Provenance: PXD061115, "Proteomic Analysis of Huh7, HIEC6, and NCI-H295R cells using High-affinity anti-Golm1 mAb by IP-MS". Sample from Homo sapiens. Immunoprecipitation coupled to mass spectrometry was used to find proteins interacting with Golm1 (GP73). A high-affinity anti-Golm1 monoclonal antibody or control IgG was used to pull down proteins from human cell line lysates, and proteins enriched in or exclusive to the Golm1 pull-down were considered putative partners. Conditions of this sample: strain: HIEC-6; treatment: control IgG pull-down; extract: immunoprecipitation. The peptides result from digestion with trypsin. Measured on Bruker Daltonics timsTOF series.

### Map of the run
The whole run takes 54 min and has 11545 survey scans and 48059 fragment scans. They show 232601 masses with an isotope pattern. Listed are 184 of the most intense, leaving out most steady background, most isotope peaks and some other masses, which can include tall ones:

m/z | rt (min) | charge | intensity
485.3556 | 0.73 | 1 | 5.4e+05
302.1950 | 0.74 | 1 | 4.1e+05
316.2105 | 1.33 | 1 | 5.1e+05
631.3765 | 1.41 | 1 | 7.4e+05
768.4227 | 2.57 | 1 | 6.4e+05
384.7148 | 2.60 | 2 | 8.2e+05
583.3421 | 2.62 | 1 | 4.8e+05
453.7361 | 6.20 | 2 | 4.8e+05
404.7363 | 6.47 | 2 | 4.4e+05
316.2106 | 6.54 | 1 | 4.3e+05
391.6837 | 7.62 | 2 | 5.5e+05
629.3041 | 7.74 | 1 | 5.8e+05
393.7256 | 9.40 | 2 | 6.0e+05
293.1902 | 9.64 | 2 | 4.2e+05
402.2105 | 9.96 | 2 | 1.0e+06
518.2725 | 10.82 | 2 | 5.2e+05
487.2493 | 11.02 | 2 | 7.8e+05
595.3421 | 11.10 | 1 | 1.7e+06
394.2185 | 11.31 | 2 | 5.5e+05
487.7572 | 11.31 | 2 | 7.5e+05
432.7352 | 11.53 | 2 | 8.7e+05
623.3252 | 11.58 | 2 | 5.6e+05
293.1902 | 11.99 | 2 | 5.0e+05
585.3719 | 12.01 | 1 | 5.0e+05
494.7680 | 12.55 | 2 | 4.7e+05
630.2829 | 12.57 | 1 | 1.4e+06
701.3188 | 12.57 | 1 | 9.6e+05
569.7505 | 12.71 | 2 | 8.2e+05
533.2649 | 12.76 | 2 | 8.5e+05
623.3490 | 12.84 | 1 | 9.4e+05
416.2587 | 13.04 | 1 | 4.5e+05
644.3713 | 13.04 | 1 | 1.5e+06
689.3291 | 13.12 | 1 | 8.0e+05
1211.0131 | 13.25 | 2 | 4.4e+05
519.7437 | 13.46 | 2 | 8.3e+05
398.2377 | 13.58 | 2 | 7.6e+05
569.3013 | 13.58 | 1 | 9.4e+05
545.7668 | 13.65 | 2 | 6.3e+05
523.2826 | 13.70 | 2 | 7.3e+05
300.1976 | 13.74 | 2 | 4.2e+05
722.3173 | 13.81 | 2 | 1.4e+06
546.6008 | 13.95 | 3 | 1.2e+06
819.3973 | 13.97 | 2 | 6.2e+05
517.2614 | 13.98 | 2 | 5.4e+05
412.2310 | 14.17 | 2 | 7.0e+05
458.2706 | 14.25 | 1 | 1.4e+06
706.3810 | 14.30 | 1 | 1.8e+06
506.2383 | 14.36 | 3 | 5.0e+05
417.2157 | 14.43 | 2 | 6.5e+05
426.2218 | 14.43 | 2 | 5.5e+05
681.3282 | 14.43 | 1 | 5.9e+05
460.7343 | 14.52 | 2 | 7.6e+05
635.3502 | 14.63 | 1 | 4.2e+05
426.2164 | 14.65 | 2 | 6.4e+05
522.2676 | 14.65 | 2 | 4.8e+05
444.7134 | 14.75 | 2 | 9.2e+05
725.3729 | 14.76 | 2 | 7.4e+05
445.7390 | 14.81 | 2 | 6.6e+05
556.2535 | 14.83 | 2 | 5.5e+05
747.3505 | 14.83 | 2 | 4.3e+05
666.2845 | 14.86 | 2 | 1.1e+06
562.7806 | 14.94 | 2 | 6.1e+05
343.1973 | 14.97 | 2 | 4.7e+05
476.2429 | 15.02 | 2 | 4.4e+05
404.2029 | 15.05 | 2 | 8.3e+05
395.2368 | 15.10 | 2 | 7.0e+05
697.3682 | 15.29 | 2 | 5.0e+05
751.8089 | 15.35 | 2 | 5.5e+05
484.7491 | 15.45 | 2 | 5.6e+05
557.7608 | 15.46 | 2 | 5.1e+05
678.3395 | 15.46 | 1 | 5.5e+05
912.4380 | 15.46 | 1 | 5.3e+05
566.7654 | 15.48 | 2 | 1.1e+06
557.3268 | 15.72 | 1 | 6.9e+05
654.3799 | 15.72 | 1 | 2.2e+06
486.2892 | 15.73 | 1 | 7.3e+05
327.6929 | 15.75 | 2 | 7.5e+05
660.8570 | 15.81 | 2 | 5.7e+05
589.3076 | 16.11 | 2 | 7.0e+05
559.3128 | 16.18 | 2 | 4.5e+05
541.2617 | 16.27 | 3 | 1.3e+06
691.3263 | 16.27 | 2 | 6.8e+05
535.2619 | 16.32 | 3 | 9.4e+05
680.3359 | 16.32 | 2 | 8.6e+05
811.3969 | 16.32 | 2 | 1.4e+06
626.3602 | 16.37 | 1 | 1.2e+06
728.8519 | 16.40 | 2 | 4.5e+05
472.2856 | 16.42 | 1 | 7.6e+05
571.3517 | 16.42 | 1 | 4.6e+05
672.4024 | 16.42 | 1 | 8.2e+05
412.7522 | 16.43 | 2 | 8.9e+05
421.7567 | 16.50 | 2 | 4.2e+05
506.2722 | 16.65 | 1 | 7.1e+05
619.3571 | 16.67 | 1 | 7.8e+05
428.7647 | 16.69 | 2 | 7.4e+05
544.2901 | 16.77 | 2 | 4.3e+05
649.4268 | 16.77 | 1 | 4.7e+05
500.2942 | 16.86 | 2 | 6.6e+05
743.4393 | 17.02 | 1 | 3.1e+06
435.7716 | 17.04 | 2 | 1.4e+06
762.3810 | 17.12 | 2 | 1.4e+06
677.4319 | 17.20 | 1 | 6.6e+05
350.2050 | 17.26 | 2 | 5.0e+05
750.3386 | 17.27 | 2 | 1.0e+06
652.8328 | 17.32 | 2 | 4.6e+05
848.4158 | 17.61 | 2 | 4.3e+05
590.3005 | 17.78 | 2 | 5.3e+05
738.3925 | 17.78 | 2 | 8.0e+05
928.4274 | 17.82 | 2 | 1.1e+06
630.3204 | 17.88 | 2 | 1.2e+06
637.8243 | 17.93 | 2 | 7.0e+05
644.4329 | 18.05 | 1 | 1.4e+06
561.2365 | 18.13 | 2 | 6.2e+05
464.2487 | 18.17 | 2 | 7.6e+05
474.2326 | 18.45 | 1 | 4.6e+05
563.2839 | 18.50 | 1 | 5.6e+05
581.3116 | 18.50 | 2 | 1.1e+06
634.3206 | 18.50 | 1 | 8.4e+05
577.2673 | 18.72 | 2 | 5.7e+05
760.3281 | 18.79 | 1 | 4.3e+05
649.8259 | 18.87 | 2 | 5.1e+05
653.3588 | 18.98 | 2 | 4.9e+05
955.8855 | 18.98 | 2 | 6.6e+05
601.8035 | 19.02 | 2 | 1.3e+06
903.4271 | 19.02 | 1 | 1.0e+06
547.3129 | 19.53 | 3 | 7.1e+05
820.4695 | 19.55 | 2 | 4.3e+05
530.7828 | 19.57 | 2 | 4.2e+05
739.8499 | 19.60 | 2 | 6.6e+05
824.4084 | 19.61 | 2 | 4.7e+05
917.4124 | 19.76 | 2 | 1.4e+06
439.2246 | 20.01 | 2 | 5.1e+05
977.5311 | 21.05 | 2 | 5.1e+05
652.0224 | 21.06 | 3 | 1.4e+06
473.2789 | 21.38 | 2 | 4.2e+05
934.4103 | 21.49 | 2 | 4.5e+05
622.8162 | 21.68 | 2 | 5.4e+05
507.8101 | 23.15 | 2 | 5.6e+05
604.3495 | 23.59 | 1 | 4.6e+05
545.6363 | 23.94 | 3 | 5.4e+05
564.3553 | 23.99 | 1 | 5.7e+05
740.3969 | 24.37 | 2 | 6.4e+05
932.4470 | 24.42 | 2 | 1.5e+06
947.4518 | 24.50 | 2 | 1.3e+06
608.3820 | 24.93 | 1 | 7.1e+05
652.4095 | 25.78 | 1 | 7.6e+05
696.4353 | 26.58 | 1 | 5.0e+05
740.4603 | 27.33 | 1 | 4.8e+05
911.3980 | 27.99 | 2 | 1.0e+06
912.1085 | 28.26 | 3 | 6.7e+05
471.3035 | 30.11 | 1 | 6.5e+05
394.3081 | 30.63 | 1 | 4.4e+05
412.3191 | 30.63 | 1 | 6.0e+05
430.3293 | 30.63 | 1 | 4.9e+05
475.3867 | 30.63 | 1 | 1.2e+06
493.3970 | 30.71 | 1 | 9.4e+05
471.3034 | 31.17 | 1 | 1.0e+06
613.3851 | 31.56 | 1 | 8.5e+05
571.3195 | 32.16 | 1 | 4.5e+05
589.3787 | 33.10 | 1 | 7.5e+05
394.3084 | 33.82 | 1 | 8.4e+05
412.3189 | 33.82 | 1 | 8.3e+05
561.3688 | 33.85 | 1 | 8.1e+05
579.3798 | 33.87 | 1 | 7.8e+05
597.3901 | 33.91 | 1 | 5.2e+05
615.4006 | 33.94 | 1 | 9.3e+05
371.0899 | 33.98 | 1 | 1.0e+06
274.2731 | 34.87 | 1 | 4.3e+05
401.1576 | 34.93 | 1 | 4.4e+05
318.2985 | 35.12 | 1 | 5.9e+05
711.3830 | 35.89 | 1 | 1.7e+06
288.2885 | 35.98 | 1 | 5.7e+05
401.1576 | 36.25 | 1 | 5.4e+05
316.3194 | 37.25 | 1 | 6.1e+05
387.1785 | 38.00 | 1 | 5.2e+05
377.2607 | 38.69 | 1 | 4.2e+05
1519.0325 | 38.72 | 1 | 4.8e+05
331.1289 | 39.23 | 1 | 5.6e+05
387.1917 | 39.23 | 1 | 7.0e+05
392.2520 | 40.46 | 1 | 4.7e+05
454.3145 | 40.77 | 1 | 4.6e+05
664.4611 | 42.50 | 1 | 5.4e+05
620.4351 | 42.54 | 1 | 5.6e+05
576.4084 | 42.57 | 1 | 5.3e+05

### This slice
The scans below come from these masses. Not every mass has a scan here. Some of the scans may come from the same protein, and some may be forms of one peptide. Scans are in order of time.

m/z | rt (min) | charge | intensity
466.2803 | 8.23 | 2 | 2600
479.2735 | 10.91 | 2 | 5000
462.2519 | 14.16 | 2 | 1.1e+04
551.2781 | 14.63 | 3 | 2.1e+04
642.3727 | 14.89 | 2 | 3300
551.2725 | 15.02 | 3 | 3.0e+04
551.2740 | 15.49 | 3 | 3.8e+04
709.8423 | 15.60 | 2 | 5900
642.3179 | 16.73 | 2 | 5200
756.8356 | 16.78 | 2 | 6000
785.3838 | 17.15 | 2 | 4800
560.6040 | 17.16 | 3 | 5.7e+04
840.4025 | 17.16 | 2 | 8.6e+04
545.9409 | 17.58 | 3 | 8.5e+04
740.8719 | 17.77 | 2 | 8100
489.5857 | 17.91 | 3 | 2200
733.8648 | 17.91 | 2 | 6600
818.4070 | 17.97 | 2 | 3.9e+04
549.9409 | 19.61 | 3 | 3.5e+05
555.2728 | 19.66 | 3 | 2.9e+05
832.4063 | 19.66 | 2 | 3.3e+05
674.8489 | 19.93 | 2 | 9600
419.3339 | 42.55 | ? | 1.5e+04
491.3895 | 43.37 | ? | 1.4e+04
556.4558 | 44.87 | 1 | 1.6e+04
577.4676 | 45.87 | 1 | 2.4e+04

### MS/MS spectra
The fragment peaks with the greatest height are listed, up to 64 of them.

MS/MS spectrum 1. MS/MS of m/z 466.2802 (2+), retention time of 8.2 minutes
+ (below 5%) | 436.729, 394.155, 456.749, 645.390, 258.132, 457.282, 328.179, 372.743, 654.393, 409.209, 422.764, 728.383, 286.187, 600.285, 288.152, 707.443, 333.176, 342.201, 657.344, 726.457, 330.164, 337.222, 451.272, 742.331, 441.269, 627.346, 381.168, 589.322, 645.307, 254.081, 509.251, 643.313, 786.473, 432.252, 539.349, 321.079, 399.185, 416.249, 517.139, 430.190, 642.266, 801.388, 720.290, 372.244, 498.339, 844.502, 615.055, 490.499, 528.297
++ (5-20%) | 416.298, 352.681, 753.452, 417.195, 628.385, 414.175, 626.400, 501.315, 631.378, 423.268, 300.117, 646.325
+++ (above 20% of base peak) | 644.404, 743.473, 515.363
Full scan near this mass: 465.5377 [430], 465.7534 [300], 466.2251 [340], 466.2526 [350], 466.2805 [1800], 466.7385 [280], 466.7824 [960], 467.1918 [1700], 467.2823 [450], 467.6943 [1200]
Putative IDs: {"STVEVIKR": "confident"}
Annotated peaks: 416.298 -> y3, 515.363 -> y4, 644.404 -> y5, 743.473 -> y6, 372.244 -> y6^2+, 422.764 -> y7^2+, 288.152 -> b3, 417.195 -> b4, 286.187 -> y2-17, 498.339 -> y4-17, 626.400 -> y5-18, 399.185 -> b4-18, 330.164 -> internal TVE, 342.201 -> internal EVI, 441.269 -> internal VEVI

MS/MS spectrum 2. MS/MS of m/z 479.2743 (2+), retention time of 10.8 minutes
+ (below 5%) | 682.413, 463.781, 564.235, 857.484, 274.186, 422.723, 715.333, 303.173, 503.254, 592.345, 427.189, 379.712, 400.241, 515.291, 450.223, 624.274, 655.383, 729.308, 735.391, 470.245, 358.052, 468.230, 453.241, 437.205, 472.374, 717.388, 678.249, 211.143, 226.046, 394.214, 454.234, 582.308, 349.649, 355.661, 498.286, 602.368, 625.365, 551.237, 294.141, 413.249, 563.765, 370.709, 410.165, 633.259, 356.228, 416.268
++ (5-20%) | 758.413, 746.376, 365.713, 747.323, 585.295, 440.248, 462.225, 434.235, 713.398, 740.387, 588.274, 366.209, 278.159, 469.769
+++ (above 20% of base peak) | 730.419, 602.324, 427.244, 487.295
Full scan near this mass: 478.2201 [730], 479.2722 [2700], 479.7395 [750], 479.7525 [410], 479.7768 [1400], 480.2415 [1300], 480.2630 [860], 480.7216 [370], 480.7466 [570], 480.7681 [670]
Putative IDs: {"NLKDAIQR": "confident"}
Annotated peaks: 303.173 -> y2, 416.268 -> y3, 487.295 -> y4, 602.324 -> y5, 730.419 -> y6, 365.713 -> y6^2+, 356.228 -> b3, 655.383 -> b6, 585.295 -> y5-17, 713.398 -> y6-17, 413.249 -> y7-18^2+, 453.241 -> b4-18, 454.234 -> b4-17

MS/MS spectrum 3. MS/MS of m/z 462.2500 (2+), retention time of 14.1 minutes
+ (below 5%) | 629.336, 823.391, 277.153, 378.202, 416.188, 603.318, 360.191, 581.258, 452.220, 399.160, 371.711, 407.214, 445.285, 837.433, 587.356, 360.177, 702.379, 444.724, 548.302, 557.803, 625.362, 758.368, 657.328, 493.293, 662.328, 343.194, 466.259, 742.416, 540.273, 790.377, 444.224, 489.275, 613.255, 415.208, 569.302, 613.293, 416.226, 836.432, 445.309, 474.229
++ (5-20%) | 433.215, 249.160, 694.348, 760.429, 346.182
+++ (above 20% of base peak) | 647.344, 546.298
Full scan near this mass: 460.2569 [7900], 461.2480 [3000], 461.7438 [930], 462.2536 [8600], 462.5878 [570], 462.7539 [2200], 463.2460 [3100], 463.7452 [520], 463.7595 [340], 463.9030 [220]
Putative IDs: {"YITISGNR": "confident"}
Annotated peaks: 346.182 -> y3, 433.215 -> y4, 546.298 -> y5, 647.344 -> y6, 760.429 -> y7, 277.153 -> b2, 378.202 -> b3, 416.188 -> y4-17, 629.336 -> y6-18, 742.416 -> y7-18, 371.711 -> y7-18^2+, 360.191 -> b3-18, 249.160 -> a2

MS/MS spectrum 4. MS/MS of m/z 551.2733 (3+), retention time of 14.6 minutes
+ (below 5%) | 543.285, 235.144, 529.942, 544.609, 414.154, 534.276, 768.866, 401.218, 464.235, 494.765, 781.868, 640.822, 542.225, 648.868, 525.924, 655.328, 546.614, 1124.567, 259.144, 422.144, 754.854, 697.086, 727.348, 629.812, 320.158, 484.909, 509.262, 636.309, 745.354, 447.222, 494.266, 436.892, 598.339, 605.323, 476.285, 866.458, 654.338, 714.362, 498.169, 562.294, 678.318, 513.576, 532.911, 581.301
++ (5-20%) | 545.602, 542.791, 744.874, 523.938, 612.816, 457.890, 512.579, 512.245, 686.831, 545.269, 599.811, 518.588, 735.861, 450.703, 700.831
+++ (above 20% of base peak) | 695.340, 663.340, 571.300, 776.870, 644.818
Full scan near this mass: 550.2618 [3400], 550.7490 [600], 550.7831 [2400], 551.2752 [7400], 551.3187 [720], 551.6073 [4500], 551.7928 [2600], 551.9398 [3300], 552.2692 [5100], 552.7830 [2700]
Putative IDs: {"VYTM[Oxidation]GPPREELSSR[Methyl]": "tentative", "VYTM[Oxidation]GPPREE[Methyl]LSSR": "tentative"}
Positional isomers that this scan does not fully resolve.
Annotated peaks (top candidate): 476.285 -> y4, 605.323 -> y5, 494.266 -> y8^2+, 542.791 -> y9^2+, 571.300 -> y10^2+, 644.818 -> y11^2+, 695.340 -> y12^2+, 776.870 -> y13^2+, 259.144 -> y2-17, 534.276 -> y9-17^2+, 1124.567 -> y10-17, 562.294 -> y10-18^2+, 612.816 -> y11-64^2+, 663.340 -> y12-64^2+, 686.831 -> y12-17^2+, 744.874 -> y13-64^2+, 447.222 -> b4-64, 636.309 -> b11-18^2+, 235.144 -> a2, 529.942 -> parent-64^3+, 545.269 -> parent-18^3+, 545.602 -> parent-17^3+, 512.245 -> internal PREE

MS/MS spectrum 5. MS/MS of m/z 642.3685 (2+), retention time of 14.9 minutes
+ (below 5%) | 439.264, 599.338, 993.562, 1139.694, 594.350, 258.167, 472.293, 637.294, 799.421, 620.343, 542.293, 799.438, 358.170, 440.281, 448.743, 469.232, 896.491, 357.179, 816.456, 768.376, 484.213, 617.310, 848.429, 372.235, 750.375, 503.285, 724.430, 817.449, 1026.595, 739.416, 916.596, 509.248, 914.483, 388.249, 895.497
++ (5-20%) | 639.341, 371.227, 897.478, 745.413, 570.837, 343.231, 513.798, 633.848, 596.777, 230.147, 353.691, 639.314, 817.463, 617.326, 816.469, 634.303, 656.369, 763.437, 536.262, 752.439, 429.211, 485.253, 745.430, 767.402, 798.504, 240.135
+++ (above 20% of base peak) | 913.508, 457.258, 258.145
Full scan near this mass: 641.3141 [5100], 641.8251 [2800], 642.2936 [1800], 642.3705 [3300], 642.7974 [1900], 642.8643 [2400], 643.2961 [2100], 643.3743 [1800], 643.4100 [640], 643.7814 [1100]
Putative IDs: {"GSLLPAKNDIQK": "confident"}
Annotated peaks: 388.249 -> y3, 503.285 -> y4, 617.326 -> y5, 745.413 -> y6, 816.456 -> y7, 913.508 -> y8, 457.258 -> y8^2+, 1026.595 -> y9, 513.798 -> y9^2+, 1139.694 -> y10, 258.145 -> b3, 371.227 -> b4, 896.491 -> b9, 448.743 -> b9^2+, 799.438 -> y7-17, 895.497 -> y8-18, 240.135 -> b3-18, 763.437 -> b8-18, 230.147 -> a3, 343.231 -> a4, 633.848 -> parent-17^2+, 357.179 -> internal DIQ, 358.170 -> internal KND, 429.211 -> internal AKND, 639.341 -> internal PAKNDI

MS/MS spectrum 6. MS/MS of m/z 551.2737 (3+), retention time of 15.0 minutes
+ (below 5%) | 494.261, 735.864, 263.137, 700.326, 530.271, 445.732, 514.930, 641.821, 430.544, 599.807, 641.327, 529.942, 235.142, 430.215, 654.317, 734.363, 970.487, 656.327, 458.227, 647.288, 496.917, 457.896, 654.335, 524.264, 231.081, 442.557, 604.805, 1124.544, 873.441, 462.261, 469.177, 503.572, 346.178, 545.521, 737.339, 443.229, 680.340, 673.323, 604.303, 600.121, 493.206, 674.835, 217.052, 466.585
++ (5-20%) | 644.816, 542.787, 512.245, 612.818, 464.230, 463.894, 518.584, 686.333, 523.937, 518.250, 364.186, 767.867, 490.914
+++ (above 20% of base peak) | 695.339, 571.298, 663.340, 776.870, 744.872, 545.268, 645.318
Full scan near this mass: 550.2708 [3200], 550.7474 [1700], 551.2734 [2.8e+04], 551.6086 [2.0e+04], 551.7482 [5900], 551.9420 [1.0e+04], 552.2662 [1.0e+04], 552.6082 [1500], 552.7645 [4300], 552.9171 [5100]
Putative IDs: {"VYTM[Oxidation]GPPRE[Methyl]ELSSR": "tentative", "VYTM[Oxidation]GPPREE[Methyl]LSSR": "tentative"}
Positional isomers that this scan does not fully resolve.
Annotated peaks (top candidate): 462.261 -> y4, 734.363 -> y6, 445.732 -> y7^2+, 494.261 -> y8^2+, 542.787 -> y9^2+, 571.298 -> y10^2+, 644.816 -> y11^2+, 430.215 -> y11^3+, 695.339 -> y12^2+, 463.894 -> y12^3+, 776.870 -> y13^2+, 518.250 -> y13^3+, 263.137 -> b2, 364.186 -> b3, 873.441 -> y7-17, 970.487 -> y8-17, 612.818 -> y11-64^2+, 663.340 -> y12-64^2+, 686.333 -> y12-18^2+, 744.872 -> y13-64^2+, 767.867 -> y13-18^2+, 346.178 -> b3-18, 493.206 -> b4-18, 235.142 -> a2, 529.942 -> parent-64^3+, 545.268 -> parent-18^3+, 464.230 -> y12^3+ isotope, 518.584 -> y13^3+ isotope, 530.271 -> parent-64^3+ isotope, 645.318 -> y11^2+ isotope

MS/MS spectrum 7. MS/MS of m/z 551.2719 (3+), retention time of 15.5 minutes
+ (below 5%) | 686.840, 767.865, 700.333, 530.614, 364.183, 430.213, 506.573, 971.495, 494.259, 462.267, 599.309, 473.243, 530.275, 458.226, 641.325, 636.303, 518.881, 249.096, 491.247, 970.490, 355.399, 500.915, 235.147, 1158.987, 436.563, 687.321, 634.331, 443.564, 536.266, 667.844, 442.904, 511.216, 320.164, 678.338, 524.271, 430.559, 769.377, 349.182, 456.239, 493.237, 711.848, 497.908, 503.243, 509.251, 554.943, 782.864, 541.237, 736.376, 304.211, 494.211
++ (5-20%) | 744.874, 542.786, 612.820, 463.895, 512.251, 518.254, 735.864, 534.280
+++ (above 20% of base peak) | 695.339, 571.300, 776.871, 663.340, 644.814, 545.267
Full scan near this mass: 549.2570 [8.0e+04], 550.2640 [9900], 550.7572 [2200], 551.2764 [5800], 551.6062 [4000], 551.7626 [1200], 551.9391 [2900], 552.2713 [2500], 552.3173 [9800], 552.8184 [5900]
Putative IDs: {"VYTM[Oxidation]GPPRE[Methyl]ELSSR": "doubtful", "VYTM[Oxidation]GPPR[Methyl]EELSSR": "doubtful", "VYTM[Oxidation]GPPREE[Methyl]LSSR": "doubtful"}
Positional isomers that this scan does not fully resolve.
Annotated peaks (top candidate): 349.182 -> y3, 462.267 -> y4, 494.259 -> y8^2+, 542.786 -> y9^2+, 571.300 -> y10^2+, 644.814 -> y11^2+, 430.213 -> y11^3+, 695.339 -> y12^2+, 463.895 -> y12^3+, 776.871 -> y13^2+, 364.183 -> b3, 511.216 -> b4, 970.490 -> y8-17, 534.280 -> y9-17^2+, 612.820 -> y11-64^2+, 636.303 -> y11-17^2+, 663.340 -> y12-64^2+, 744.874 -> y13-64^2+, 767.865 -> y13-18^2+, 686.840 -> b12-18^2+, 687.321 -> b12-17^2+, 235.147 -> a2, 545.267 -> parent-18^3+

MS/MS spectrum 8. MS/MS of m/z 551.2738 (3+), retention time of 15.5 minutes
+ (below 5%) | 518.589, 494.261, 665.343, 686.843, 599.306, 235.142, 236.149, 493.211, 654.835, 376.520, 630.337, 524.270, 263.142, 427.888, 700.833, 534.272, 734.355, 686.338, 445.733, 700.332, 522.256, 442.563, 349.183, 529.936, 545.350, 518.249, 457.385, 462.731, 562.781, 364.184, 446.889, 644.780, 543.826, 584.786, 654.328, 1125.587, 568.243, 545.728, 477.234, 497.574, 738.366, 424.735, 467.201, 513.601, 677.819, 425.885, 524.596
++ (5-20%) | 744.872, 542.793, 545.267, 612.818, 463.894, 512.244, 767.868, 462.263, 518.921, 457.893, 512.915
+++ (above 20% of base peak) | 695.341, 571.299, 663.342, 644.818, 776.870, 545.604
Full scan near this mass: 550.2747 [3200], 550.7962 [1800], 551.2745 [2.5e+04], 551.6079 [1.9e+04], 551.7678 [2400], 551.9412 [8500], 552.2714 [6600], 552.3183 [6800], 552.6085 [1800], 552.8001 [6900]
Putative IDs: {"VYTM[Oxidation]GPPRE[Methyl]ELSSR": "tentative", "VYTM[Oxidation]GPPREE[Methyl]LSSR": "tentative", "VYTM[Oxidation]GPPR[Methyl]EELSSR": "doubtful"}
Positional isomers that this scan does not fully resolve.
Annotated peaks (top candidate): 349.183 -> y3, 462.263 -> y4, 734.355 -> y6, 445.733 -> y7^2+, 494.261 -> y8^2+, 542.793 -> y9^2+, 571.299 -> y10^2+, 644.818 -> y11^2+, 695.341 -> y12^2+, 463.894 -> y12^3+, 776.870 -> y13^2+, 518.249 -> y13^3+, 263.142 -> b2, 364.184 -> b3, 568.243 -> b5, 534.272 -> y9-17^2+, 562.781 -> y10-17^2+, 612.818 -> y11-64^2+, 663.342 -> y12-64^2+, 686.338 -> y12-18^2+, 744.872 -> y13-64^2+, 767.868 -> y13-18^2+, 493.211 -> b4-18, 522.256 -> b9-18^2+, 686.843 -> b12-18^2+, 235.142 -> a2, 545.267 -> parent-18^3+, 545.604 -> parent-17^3+

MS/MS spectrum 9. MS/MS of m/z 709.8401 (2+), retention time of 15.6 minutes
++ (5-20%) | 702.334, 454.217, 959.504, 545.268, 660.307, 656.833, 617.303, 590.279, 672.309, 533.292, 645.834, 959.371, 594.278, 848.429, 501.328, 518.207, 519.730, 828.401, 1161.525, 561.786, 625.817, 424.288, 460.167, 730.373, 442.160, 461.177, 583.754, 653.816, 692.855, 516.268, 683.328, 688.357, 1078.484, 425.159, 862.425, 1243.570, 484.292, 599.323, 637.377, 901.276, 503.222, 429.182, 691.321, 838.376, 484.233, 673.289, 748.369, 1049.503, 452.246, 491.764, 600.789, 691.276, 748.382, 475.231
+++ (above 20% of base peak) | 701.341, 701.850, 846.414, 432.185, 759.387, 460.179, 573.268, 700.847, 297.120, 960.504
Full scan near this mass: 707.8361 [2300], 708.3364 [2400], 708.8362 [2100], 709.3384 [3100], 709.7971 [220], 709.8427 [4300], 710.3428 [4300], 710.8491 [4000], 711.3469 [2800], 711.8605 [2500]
Putative IDs: {"[Gln->pyro-Glu]-QGQYLSPEEKEK": "confident"}
Annotated peaks: 533.292 -> y4, 759.387 -> y6, 846.414 -> y7, 959.504 -> y8, 561.786 -> y9^2+, 625.817 -> y10^2+, 297.120 -> b3, 460.179 -> b4, 573.268 -> b5, 516.268 -> y4-17, 828.401 -> y7-18, 617.303 -> y10-17^2+, 432.185 -> a4, 545.268 -> a5

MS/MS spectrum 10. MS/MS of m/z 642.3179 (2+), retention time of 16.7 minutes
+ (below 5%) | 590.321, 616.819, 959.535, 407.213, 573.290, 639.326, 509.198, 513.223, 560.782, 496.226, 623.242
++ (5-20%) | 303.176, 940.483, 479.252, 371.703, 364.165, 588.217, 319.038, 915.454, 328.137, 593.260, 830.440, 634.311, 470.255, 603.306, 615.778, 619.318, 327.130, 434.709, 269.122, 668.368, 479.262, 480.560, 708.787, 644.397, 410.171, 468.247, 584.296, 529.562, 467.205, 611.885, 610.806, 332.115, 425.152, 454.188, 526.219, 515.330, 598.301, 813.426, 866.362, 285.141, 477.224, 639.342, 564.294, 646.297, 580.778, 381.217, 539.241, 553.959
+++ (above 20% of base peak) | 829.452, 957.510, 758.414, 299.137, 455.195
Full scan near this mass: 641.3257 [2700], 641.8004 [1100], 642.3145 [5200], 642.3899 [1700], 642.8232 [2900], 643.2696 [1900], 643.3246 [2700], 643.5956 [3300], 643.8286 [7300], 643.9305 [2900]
Putative IDs: {"YYQADQLVQR": "confident"}
Annotated peaks: 303.176 -> y2, 515.330 -> y4, 758.414 -> y6, 829.452 -> y7, 957.510 -> y8, 479.262 -> y8^2+, 560.782 -> y9^2+, 327.130 -> b2, 455.195 -> b3, 526.219 -> b4, 940.483 -> y8-17, 470.255 -> y8-18^2+, 509.198 -> b4-17, 623.242 -> b5-18, 299.137 -> a2

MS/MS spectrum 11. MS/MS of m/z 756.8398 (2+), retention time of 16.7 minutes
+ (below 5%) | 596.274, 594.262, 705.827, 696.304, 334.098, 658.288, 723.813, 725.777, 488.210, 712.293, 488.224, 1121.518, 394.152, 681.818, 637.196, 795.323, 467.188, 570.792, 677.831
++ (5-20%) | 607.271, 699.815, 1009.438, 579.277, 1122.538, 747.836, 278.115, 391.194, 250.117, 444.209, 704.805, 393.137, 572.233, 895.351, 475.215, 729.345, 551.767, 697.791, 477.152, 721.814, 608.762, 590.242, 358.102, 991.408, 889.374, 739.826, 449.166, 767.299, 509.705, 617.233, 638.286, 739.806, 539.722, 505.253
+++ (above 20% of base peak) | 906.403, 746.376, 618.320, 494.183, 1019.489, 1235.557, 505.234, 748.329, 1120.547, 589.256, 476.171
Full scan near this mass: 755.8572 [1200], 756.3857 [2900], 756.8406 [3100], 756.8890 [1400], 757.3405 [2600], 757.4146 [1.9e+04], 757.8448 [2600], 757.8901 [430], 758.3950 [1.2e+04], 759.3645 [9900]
Putative IDs: {"NYDTIC[Carbamidomethyl]QINSER": "confident"}
Annotated peaks: 391.194 -> y3, 505.234 -> y4, 618.320 -> y5, 746.376 -> y6, 906.403 -> y7, 1019.489 -> y8, 1120.547 -> y9, 1235.557 -> y10, 699.815 -> y11^2+, 278.115 -> b2, 393.137 -> b3, 494.183 -> b4, 607.271 -> b5, 767.299 -> b6, 895.351 -> b7, 488.210 -> y4-17, 729.345 -> y6-17, 889.374 -> y7-17, 551.767 -> y9-18^2+, 476.171 -> b4-18, 477.152 -> b4-17, 589.256 -> b5-18, 590.242 -> b5-17, 991.408 -> b8-17, 250.117 -> a2, 579.277 -> a5, 747.836 -> parent-18^2+, 748.329 -> parent-17^2+, 444.209 -> internal INSE

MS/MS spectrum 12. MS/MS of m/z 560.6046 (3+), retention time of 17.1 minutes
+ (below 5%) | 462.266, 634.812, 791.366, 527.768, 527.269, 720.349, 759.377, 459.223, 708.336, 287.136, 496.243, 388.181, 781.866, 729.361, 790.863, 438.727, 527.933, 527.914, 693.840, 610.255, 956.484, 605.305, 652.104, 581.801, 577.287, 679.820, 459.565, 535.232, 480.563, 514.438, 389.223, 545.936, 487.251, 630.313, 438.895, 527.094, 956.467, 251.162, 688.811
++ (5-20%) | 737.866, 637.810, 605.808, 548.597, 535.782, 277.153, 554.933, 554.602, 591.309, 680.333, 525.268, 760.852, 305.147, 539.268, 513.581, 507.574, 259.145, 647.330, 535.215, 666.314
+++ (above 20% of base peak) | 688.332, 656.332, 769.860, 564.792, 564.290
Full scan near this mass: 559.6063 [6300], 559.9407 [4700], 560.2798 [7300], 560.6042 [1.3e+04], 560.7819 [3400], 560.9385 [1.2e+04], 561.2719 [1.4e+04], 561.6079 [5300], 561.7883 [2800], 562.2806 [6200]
Putative IDs: {"[Acetyl]-VYTM[Oxidation]GPPREELSSR": "fairly confident"}
Annotated peaks: 462.266 -> y4, 591.309 -> y5, 720.349 -> y6, 438.727 -> y7^2+, 487.251 -> y8^2+, 535.782 -> y9^2+, 564.290 -> y10^2+, 637.810 -> y11^2+, 688.332 -> y12^2+, 459.223 -> y12^3+, 769.860 -> y13^2+, 513.581 -> y13^3+, 305.147 -> b2, 610.255 -> b5, 666.314 -> b11^2+, 956.484 -> y8-17, 527.269 -> y9-17^2+, 605.808 -> y11-64^2+, 656.332 -> y12-64^2+, 679.820 -> y12-17^2+, 737.866 -> y13-64^2+, 760.852 -> y13-18^2+, 287.136 -> b2-18, 388.181 -> b3-18, 535.215 -> b4-18, 277.153 -> a2, 539.268 -> parent-64^3+, 554.602 -> parent-18^3+, 554.933 -> parent-17^3+, 527.768 -> y9-17^2+ isotope, 564.792 -> y10^2+ isotope

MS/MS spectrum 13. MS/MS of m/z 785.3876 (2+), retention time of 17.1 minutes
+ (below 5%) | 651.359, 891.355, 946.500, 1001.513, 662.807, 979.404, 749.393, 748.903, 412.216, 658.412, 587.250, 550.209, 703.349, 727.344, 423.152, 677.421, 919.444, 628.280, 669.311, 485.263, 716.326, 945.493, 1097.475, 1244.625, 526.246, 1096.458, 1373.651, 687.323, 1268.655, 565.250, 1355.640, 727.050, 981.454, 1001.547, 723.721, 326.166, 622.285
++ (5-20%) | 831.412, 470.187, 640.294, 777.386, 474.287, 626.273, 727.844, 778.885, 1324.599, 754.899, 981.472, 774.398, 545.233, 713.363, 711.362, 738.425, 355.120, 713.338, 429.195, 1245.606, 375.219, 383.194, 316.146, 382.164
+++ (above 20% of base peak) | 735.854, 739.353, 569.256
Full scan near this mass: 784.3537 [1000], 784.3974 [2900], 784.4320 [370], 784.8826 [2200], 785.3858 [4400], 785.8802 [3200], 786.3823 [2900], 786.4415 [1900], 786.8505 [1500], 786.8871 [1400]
Putative IDs: {"VPEGGEGIGANDVEVK": "confident"}
Annotated peaks: 375.219 -> y3, 474.287 -> y4, 703.349 -> y6, 774.398 -> y7, 831.412 -> y8, 1001.513 -> y10, 1244.625 -> y13, 1373.651 -> y14, 687.323 -> y14^2+, 735.854 -> y15^2+, 326.166 -> b3, 383.194 -> b4, 569.256 -> b6, 626.273 -> b7, 739.353 -> b8, 981.472 -> b11, 1324.599 -> b14, 1355.640 -> y14-18, 727.344 -> y15-17^2+, 711.362 -> a8, 470.187 -> internal PEGGE

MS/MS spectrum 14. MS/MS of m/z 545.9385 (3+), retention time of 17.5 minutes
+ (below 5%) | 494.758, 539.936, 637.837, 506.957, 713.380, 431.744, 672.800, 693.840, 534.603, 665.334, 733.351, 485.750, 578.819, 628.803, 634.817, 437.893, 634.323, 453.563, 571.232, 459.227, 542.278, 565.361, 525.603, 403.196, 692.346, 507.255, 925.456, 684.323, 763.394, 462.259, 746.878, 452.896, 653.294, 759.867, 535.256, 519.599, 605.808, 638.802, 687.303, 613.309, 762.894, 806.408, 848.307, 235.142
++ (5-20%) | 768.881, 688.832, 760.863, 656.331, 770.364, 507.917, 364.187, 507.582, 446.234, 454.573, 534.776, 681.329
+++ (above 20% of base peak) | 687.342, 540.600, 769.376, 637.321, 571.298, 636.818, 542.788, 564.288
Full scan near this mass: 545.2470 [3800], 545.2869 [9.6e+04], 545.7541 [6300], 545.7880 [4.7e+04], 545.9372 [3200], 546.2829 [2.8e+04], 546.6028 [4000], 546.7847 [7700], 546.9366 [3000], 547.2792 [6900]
Putative IDs: {"VYTMGPPREE[Methyl]LSSR": "doubtful", "VYTMGPPRE[Methyl]ELSSR": "doubtful", "VYTMGPPR[Methyl]EELSSR": "doubtful"}
Positional isomers that this scan does not fully resolve.
Annotated peaks (top candidate): 542.788 -> y9^2+, 571.298 -> y10^2+, 636.818 -> y11^2+, 687.342 -> y12^2+, 768.881 -> y13^2+, 364.187 -> b3, 485.750 -> y8-17^2+, 759.867 -> y13-18^2+, 235.142 -> a2, 539.936 -> parent-18^3+, 637.321 -> y11^2+ isotope, 769.376 -> y13^2+ isotope

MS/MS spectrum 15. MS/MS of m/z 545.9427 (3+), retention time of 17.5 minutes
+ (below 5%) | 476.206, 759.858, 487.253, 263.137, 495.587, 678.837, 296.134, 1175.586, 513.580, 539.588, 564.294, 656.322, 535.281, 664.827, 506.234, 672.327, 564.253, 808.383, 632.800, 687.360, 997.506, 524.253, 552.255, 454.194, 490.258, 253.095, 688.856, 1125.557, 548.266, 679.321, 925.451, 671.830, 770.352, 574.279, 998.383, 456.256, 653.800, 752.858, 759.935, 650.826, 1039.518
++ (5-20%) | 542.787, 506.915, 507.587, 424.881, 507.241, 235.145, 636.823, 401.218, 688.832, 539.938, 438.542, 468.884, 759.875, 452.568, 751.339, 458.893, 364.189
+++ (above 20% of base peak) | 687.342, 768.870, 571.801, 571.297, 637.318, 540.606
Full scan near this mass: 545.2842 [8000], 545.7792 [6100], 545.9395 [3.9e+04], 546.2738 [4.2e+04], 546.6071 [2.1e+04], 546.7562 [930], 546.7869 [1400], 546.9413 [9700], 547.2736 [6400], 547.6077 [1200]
Putative IDs: {"VYTMGPPRE[Methyl]ELSSR": "doubtful", "VYTMGPPR[Methyl]EELSSR": "doubtful", "VYTMGPPREE[Methyl]LSSR": "doubtful"}
Positional isomers that this scan does not fully resolve.
Annotated peaks (top candidate): 542.787 -> y9^2+, 571.297 -> y10^2+, 636.823 -> y11^2+, 424.881 -> y11^3+, 687.342 -> y12^2+, 768.870 -> y13^2+, 263.137 -> b2, 364.189 -> b3, 552.255 -> b5, 574.279 -> y5-17, 759.875 -> y13-18^2+, 678.837 -> b12-18^2+, 679.321 -> b12-17^2+, 235.145 -> a2, 524.253 -> a5, 539.938 -> parent-18^3+, 571.801 -> y10^2+ isotope

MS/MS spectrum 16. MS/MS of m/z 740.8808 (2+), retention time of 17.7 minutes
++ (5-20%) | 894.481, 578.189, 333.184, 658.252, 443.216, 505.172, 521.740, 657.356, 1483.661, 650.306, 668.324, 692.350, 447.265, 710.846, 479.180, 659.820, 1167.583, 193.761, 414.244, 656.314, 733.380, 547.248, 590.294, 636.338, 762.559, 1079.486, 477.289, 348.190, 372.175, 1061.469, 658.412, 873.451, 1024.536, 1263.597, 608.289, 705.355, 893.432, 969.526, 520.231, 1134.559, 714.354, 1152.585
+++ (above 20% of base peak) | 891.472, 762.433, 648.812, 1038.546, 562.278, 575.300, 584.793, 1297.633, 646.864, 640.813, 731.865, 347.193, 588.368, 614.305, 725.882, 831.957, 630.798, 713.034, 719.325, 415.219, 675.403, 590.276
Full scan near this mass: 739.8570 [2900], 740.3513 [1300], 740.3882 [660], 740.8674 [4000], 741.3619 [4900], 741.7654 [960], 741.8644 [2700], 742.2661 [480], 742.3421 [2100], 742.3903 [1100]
Putative IDs: {"AIEEFESSLKEAK": "confident"}
Annotated peaks: 347.193 -> y3, 588.368 -> y5, 675.403 -> y6, 762.433 -> y7, 891.472 -> y8, 1038.546 -> y9, 1167.583 -> y10, 648.812 -> y11^2+, 705.355 -> y12^2+, 443.216 -> b4, 590.276 -> b5, 719.325 -> b6, 1134.559 -> b10, 1263.597 -> b11, 873.451 -> y8-18, 575.300 -> y10-18^2+, 415.219 -> a4, 731.865 -> parent-18^2+, 372.175 -> internal IEE

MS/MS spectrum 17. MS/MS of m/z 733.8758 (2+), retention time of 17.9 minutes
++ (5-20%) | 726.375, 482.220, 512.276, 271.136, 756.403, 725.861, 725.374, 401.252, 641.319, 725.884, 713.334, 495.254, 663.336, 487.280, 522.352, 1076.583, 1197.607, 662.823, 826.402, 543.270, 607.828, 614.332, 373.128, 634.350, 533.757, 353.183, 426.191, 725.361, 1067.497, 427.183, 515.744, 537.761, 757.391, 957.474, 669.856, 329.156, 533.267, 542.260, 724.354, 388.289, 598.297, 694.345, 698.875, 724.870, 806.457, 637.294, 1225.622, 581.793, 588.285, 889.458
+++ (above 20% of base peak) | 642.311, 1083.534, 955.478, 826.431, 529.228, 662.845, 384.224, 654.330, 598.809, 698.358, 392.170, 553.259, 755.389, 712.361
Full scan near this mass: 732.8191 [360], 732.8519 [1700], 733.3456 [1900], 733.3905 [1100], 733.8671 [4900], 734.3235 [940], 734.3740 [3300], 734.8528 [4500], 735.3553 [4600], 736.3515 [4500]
Putative IDs: {"AAQLQEALLHC[Carbamidomethyl]GR": "confident"}
Annotated peaks: 392.170 -> y3, 529.228 -> y4, 642.311 -> y5, 755.389 -> y6, 826.431 -> y7, 955.478 -> y8, 1083.534 -> y9, 598.809 -> y10^2+, 662.845 -> y11^2+, 698.358 -> y12^2+, 271.136 -> b3, 384.224 -> b4, 512.276 -> b5, 641.319 -> b6, 712.361 -> b7, 533.267 -> y9-18^2+, 533.757 -> y9-17^2+, 654.330 -> y11-17^2+, 495.254 -> b5-17, 694.345 -> b7-18, 724.870 -> parent-18^2+, 725.361 -> parent-17^2+, 725.861 -> parent-17^2+ isotope

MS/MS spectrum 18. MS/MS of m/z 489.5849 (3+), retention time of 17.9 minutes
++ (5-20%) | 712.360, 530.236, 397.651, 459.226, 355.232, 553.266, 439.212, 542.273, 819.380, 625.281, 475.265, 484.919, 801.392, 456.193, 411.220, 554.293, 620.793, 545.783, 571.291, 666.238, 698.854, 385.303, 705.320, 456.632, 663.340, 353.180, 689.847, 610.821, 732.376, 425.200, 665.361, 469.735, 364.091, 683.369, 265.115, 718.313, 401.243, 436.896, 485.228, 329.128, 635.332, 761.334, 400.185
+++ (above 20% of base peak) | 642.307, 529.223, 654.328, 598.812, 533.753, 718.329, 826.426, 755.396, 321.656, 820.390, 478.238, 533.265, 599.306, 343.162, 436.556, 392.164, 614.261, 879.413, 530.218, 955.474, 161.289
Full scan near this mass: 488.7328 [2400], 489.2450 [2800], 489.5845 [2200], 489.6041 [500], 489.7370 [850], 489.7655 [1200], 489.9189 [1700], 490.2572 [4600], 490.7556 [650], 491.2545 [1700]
The same neutral mass as scan 17, in a different charge state and at about the same time. Recurring here: scan 17's b7, y3, y4, y5, y6, y7, y8 and y10^2+.
Putative IDs: {"AAQLQEALLHC[Carbamidomethyl]GR": "confident"}
Annotated peaks: 392.164 -> y3, 529.223 -> y4, 265.115 -> y4^2+, 642.307 -> y5, 321.656 -> y5^2+, 755.396 -> y6, 826.426 -> y7, 955.474 -> y8, 478.238 -> y8^2+, 542.273 -> y9^2+, 598.812 -> y10^2+, 712.360 -> b7, 625.281 -> y5-17, 469.735 -> y8-17^2+, 533.265 -> y9-18^2+, 533.753 -> y9-17^2+, 654.328 -> y11-17^2+, 689.847 -> y12-17^2+

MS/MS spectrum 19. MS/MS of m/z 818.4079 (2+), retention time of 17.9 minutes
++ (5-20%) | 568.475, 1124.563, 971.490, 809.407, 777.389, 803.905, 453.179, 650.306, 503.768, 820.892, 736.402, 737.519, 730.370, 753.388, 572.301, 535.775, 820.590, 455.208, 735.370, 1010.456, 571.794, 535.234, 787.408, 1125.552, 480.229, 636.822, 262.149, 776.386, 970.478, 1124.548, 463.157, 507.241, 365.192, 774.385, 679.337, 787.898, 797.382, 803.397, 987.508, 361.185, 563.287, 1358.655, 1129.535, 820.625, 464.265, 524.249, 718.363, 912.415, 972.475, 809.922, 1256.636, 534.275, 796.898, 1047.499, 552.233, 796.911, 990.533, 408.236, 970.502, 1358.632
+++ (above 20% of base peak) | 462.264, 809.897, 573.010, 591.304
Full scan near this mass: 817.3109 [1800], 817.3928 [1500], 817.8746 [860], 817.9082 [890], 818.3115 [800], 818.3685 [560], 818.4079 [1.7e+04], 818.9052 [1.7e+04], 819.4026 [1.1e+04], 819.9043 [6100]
Putative IDs: {"VYTMGPPRE[Methyl]ELSSR": "doubtful", "VYTMGPPR[Methyl]EELSSR": "doubtful"}
Positional isomers that this scan does not fully resolve.
Annotated peaks (top candidate): 262.149 -> y2, 462.264 -> y4, 591.304 -> y5, 987.508 -> y8, 636.822 -> y11^2+, 970.478 -> y8-17, 534.275 -> y9-17^2+, 1124.563 -> y10-17, 809.407 -> parent-18^2+, 809.897 -> parent-17^2+, 408.236 -> internal GPPR, 453.179 -> internal YTMG

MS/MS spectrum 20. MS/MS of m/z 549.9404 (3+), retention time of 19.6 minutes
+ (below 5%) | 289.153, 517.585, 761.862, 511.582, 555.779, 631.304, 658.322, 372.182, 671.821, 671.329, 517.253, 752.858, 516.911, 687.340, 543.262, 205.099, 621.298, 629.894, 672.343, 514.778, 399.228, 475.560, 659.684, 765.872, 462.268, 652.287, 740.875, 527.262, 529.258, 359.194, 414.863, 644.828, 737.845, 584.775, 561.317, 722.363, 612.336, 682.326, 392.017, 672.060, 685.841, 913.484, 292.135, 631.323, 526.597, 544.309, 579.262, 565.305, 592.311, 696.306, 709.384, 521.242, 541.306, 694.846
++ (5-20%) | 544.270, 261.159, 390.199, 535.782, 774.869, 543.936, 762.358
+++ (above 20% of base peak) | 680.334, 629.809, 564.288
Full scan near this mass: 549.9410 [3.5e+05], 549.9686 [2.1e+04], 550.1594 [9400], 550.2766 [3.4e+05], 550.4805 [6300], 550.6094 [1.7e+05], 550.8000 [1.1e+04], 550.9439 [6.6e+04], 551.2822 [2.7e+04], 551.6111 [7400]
Against scan 12, this peptide measures about 31.99 Da lighter. Shared peaks include that scan's y4, y9^2+ and y10^2+.
Putative IDs: {"[Delta:H(2)C(2)]-VYTMGPPREELSSR": "leaning"}
Annotated peaks: 462.268 -> y4, 535.782 -> y9^2+, 564.288 -> y10^2+, 629.809 -> y11^2+, 680.334 -> y12^2+, 761.862 -> y13^2+, 289.153 -> b2, 390.199 -> b3, 521.242 -> b4, 529.258 -> b9^2+, 527.262 -> y9-17^2+, 555.779 -> y10-17^2+, 621.298 -> y11-17^2+, 671.329 -> y12-18^2+, 671.821 -> y12-17^2+, 752.858 -> y13-18^2+, 584.775 -> b10-18^2+, 261.159 -> a2, 543.936 -> parent-18^3+, 544.270 -> parent-17^3+, 762.358 -> y13^2+ isotope

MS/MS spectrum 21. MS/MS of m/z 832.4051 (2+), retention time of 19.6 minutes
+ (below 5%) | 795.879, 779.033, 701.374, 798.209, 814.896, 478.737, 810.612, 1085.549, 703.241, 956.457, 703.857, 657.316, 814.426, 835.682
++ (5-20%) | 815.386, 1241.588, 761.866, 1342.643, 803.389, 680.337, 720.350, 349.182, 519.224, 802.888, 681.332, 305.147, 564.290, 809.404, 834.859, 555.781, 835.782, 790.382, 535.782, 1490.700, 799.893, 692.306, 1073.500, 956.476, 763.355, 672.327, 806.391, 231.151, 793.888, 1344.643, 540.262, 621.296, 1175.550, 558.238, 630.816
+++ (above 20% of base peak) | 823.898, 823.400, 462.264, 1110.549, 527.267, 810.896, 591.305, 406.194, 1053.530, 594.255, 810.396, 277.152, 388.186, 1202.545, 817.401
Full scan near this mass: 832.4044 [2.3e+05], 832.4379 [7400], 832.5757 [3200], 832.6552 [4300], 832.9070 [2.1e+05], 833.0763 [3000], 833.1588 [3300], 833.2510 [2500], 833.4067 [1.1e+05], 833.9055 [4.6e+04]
Relative to scan 12, the neutral mass is about 16.00 Da lighter. The peaks in common include scan 12's b2, y4, y5, y6, y9^2+ and y10^2+. Shifted by that mass, divided by the ion's charge: that scan's b5 to 594.255, y12^2+ to 680.337, y13^2+ to 761.866.
Putative IDs: {"[Acetyl]-VYTMGPPREELSSR": "fairly confident"}
Annotated peaks: 349.182 -> y3, 462.264 -> y4, 591.305 -> y5, 720.350 -> y6, 535.782 -> y9^2+, 564.290 -> y10^2+, 680.337 -> y12^2+, 761.866 -> y13^2+, 305.147 -> b2, 406.194 -> b3, 594.255 -> b5, 1073.500 -> b9, 1202.545 -> b10, 956.476 -> y8-17, 478.737 -> y8-17^2+, 1053.530 -> y9-17, 527.267 -> y9-17^2+, 1110.549 -> y10-17, 555.781 -> y10-17^2+, 1241.588 -> y11-17, 621.296 -> y11-17^2+, 1342.643 -> y12-17, 388.186 -> b3-18, 519.224 -> b4-18, 277.152 -> a2, 823.400 -> parent-18^2+, 823.898 -> parent-17^2+

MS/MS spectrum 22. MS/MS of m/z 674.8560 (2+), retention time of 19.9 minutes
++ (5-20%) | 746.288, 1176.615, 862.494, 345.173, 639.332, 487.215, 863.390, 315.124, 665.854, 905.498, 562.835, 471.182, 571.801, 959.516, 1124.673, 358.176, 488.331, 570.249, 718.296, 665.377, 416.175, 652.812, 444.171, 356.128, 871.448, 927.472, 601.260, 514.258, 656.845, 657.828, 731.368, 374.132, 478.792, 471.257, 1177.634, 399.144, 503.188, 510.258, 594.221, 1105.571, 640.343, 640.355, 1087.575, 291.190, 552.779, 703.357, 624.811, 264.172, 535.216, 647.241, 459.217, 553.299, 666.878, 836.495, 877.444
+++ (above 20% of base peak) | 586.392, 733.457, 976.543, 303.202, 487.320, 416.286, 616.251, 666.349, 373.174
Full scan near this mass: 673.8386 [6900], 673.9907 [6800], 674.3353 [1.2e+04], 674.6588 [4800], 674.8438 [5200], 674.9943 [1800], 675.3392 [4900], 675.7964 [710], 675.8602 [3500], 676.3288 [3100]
Putative IDs: {"TAAENEFVGLK[Acetyl]K": "leaning", "TAAENEFVGLKK[Acetyl]": "doubtful"}
Positional isomers that this scan does not fully resolve.
Annotated peaks (top candidate): 487.320 -> y4, 586.392 -> y5, 733.457 -> y6, 862.494 -> y7, 976.543 -> y8, 1105.571 -> y9, 553.299 -> y9^2+, 1176.615 -> y10, 373.174 -> b4, 487.215 -> b5, 616.251 -> b6, 959.516 -> y8-17, 1087.575 -> y9-18, 746.288 -> b7-17, 345.173 -> a4, 459.217 -> a5, 665.854 -> parent-18^2+, 666.349 -> parent-17^2+, 444.171 -> internal AENE

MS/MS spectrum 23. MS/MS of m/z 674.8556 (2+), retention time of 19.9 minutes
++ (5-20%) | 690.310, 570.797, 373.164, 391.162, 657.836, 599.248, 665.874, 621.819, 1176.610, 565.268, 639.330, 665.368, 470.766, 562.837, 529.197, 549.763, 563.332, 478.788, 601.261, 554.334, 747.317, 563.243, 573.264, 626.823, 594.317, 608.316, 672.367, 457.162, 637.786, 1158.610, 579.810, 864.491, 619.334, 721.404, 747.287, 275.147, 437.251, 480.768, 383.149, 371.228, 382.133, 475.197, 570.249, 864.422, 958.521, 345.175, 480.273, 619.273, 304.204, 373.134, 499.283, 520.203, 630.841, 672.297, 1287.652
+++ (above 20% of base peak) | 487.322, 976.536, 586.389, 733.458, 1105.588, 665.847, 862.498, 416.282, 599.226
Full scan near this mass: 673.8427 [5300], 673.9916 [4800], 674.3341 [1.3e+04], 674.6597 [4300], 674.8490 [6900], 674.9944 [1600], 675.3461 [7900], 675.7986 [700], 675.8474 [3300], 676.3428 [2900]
Putative IDs: {"TAAENEFVGLK[Acetyl]K": "leaning", "TAAENEFVGLKK[Acetyl]": "doubtful"}
Positional isomers that this scan does not fully resolve.
Annotated peaks (top candidate): 487.322 -> y4, 586.389 -> y5, 733.458 -> y6, 862.498 -> y7, 976.536 -> y8, 1105.588 -> y9, 1176.610 -> y10, 958.521 -> y8-18, 1158.610 -> y10-18, 579.810 -> y10-18^2+, 599.226 -> b6-17, 665.847 -> parent-18^2+, 373.134 -> internal ENE, 391.162 -> internal NEF, 520.203 -> internal ENEF

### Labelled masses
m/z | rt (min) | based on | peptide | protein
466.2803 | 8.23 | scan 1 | STVEVIKR | DST
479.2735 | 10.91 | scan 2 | NLKDAIQR | DST
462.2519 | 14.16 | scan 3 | YITISGNR | DST
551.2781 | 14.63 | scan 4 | VYTM[Oxidation]GPPREELSSR[Methyl] (only a guess) | -
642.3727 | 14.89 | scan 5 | GSLLPAKNDIQK | DST
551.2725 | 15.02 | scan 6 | VYTM[Oxidation]GPPRE[Methyl]ELSSR (site uncertain) | -
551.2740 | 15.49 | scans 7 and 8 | VYTM[Oxidation]GPPRE[Methyl]ELSSR (site uncertain) | -
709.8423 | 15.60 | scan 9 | [Gln->pyro-Glu]-QGQYLSPEEKEK | DST
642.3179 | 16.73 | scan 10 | YYQADQLVQR | DST
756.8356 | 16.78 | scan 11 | NYDTIC[Carbamidomethyl]QINSER | DST
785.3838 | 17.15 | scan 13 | VPEGGEGIGANDVEVK | DST
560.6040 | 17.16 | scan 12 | [Acetyl]-VYTM[Oxidation]GPPREELSSR | -
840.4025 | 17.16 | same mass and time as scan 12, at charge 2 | [Acetyl]-VYTM[Oxidation]GPPREELSSR | -
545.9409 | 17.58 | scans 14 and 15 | VYTMGPPRE[Methyl]ELSSR (only a guess) | -
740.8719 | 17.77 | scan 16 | AIEEFESSLKEAK | DST
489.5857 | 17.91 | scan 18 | AAQLQEALLHC[Carbamidomethyl]GR | DST
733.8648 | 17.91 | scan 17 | AAQLQEALLHC[Carbamidomethyl]GR | DST
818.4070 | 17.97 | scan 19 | VYTMGPPRE[Methyl]ELSSR (only a guess) | -
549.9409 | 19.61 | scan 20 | [Delta:H(2)C(2)]-VYTMGPPREELSSR (uncertain) | -
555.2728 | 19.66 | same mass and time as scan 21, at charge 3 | [Acetyl]-VYTMGPPREELSSR | -
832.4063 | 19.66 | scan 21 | [Acetyl]-VYTMGPPREELSSR | -
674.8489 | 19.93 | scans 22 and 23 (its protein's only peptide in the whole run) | TAAENEFVGLK[Acetyl]K (site uncertain) | KRT76 (or a close relative), a contaminant (rests on one peptide)
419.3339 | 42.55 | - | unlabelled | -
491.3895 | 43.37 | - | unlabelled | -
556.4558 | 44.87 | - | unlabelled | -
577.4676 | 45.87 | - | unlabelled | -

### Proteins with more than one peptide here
- Scans 1, 2, 3, 5, 9, 10, 11, 13, 16, 17 and 18: 10 peptides of Dystonin (DST, Q03001). These scans cover residues 257-272, 456-465, 647-659, 823-830, 3881-3892, 3982-3989, 4118-4129, 5384-5396, 5447-5454 and 5917-5928 of its 7570 residues.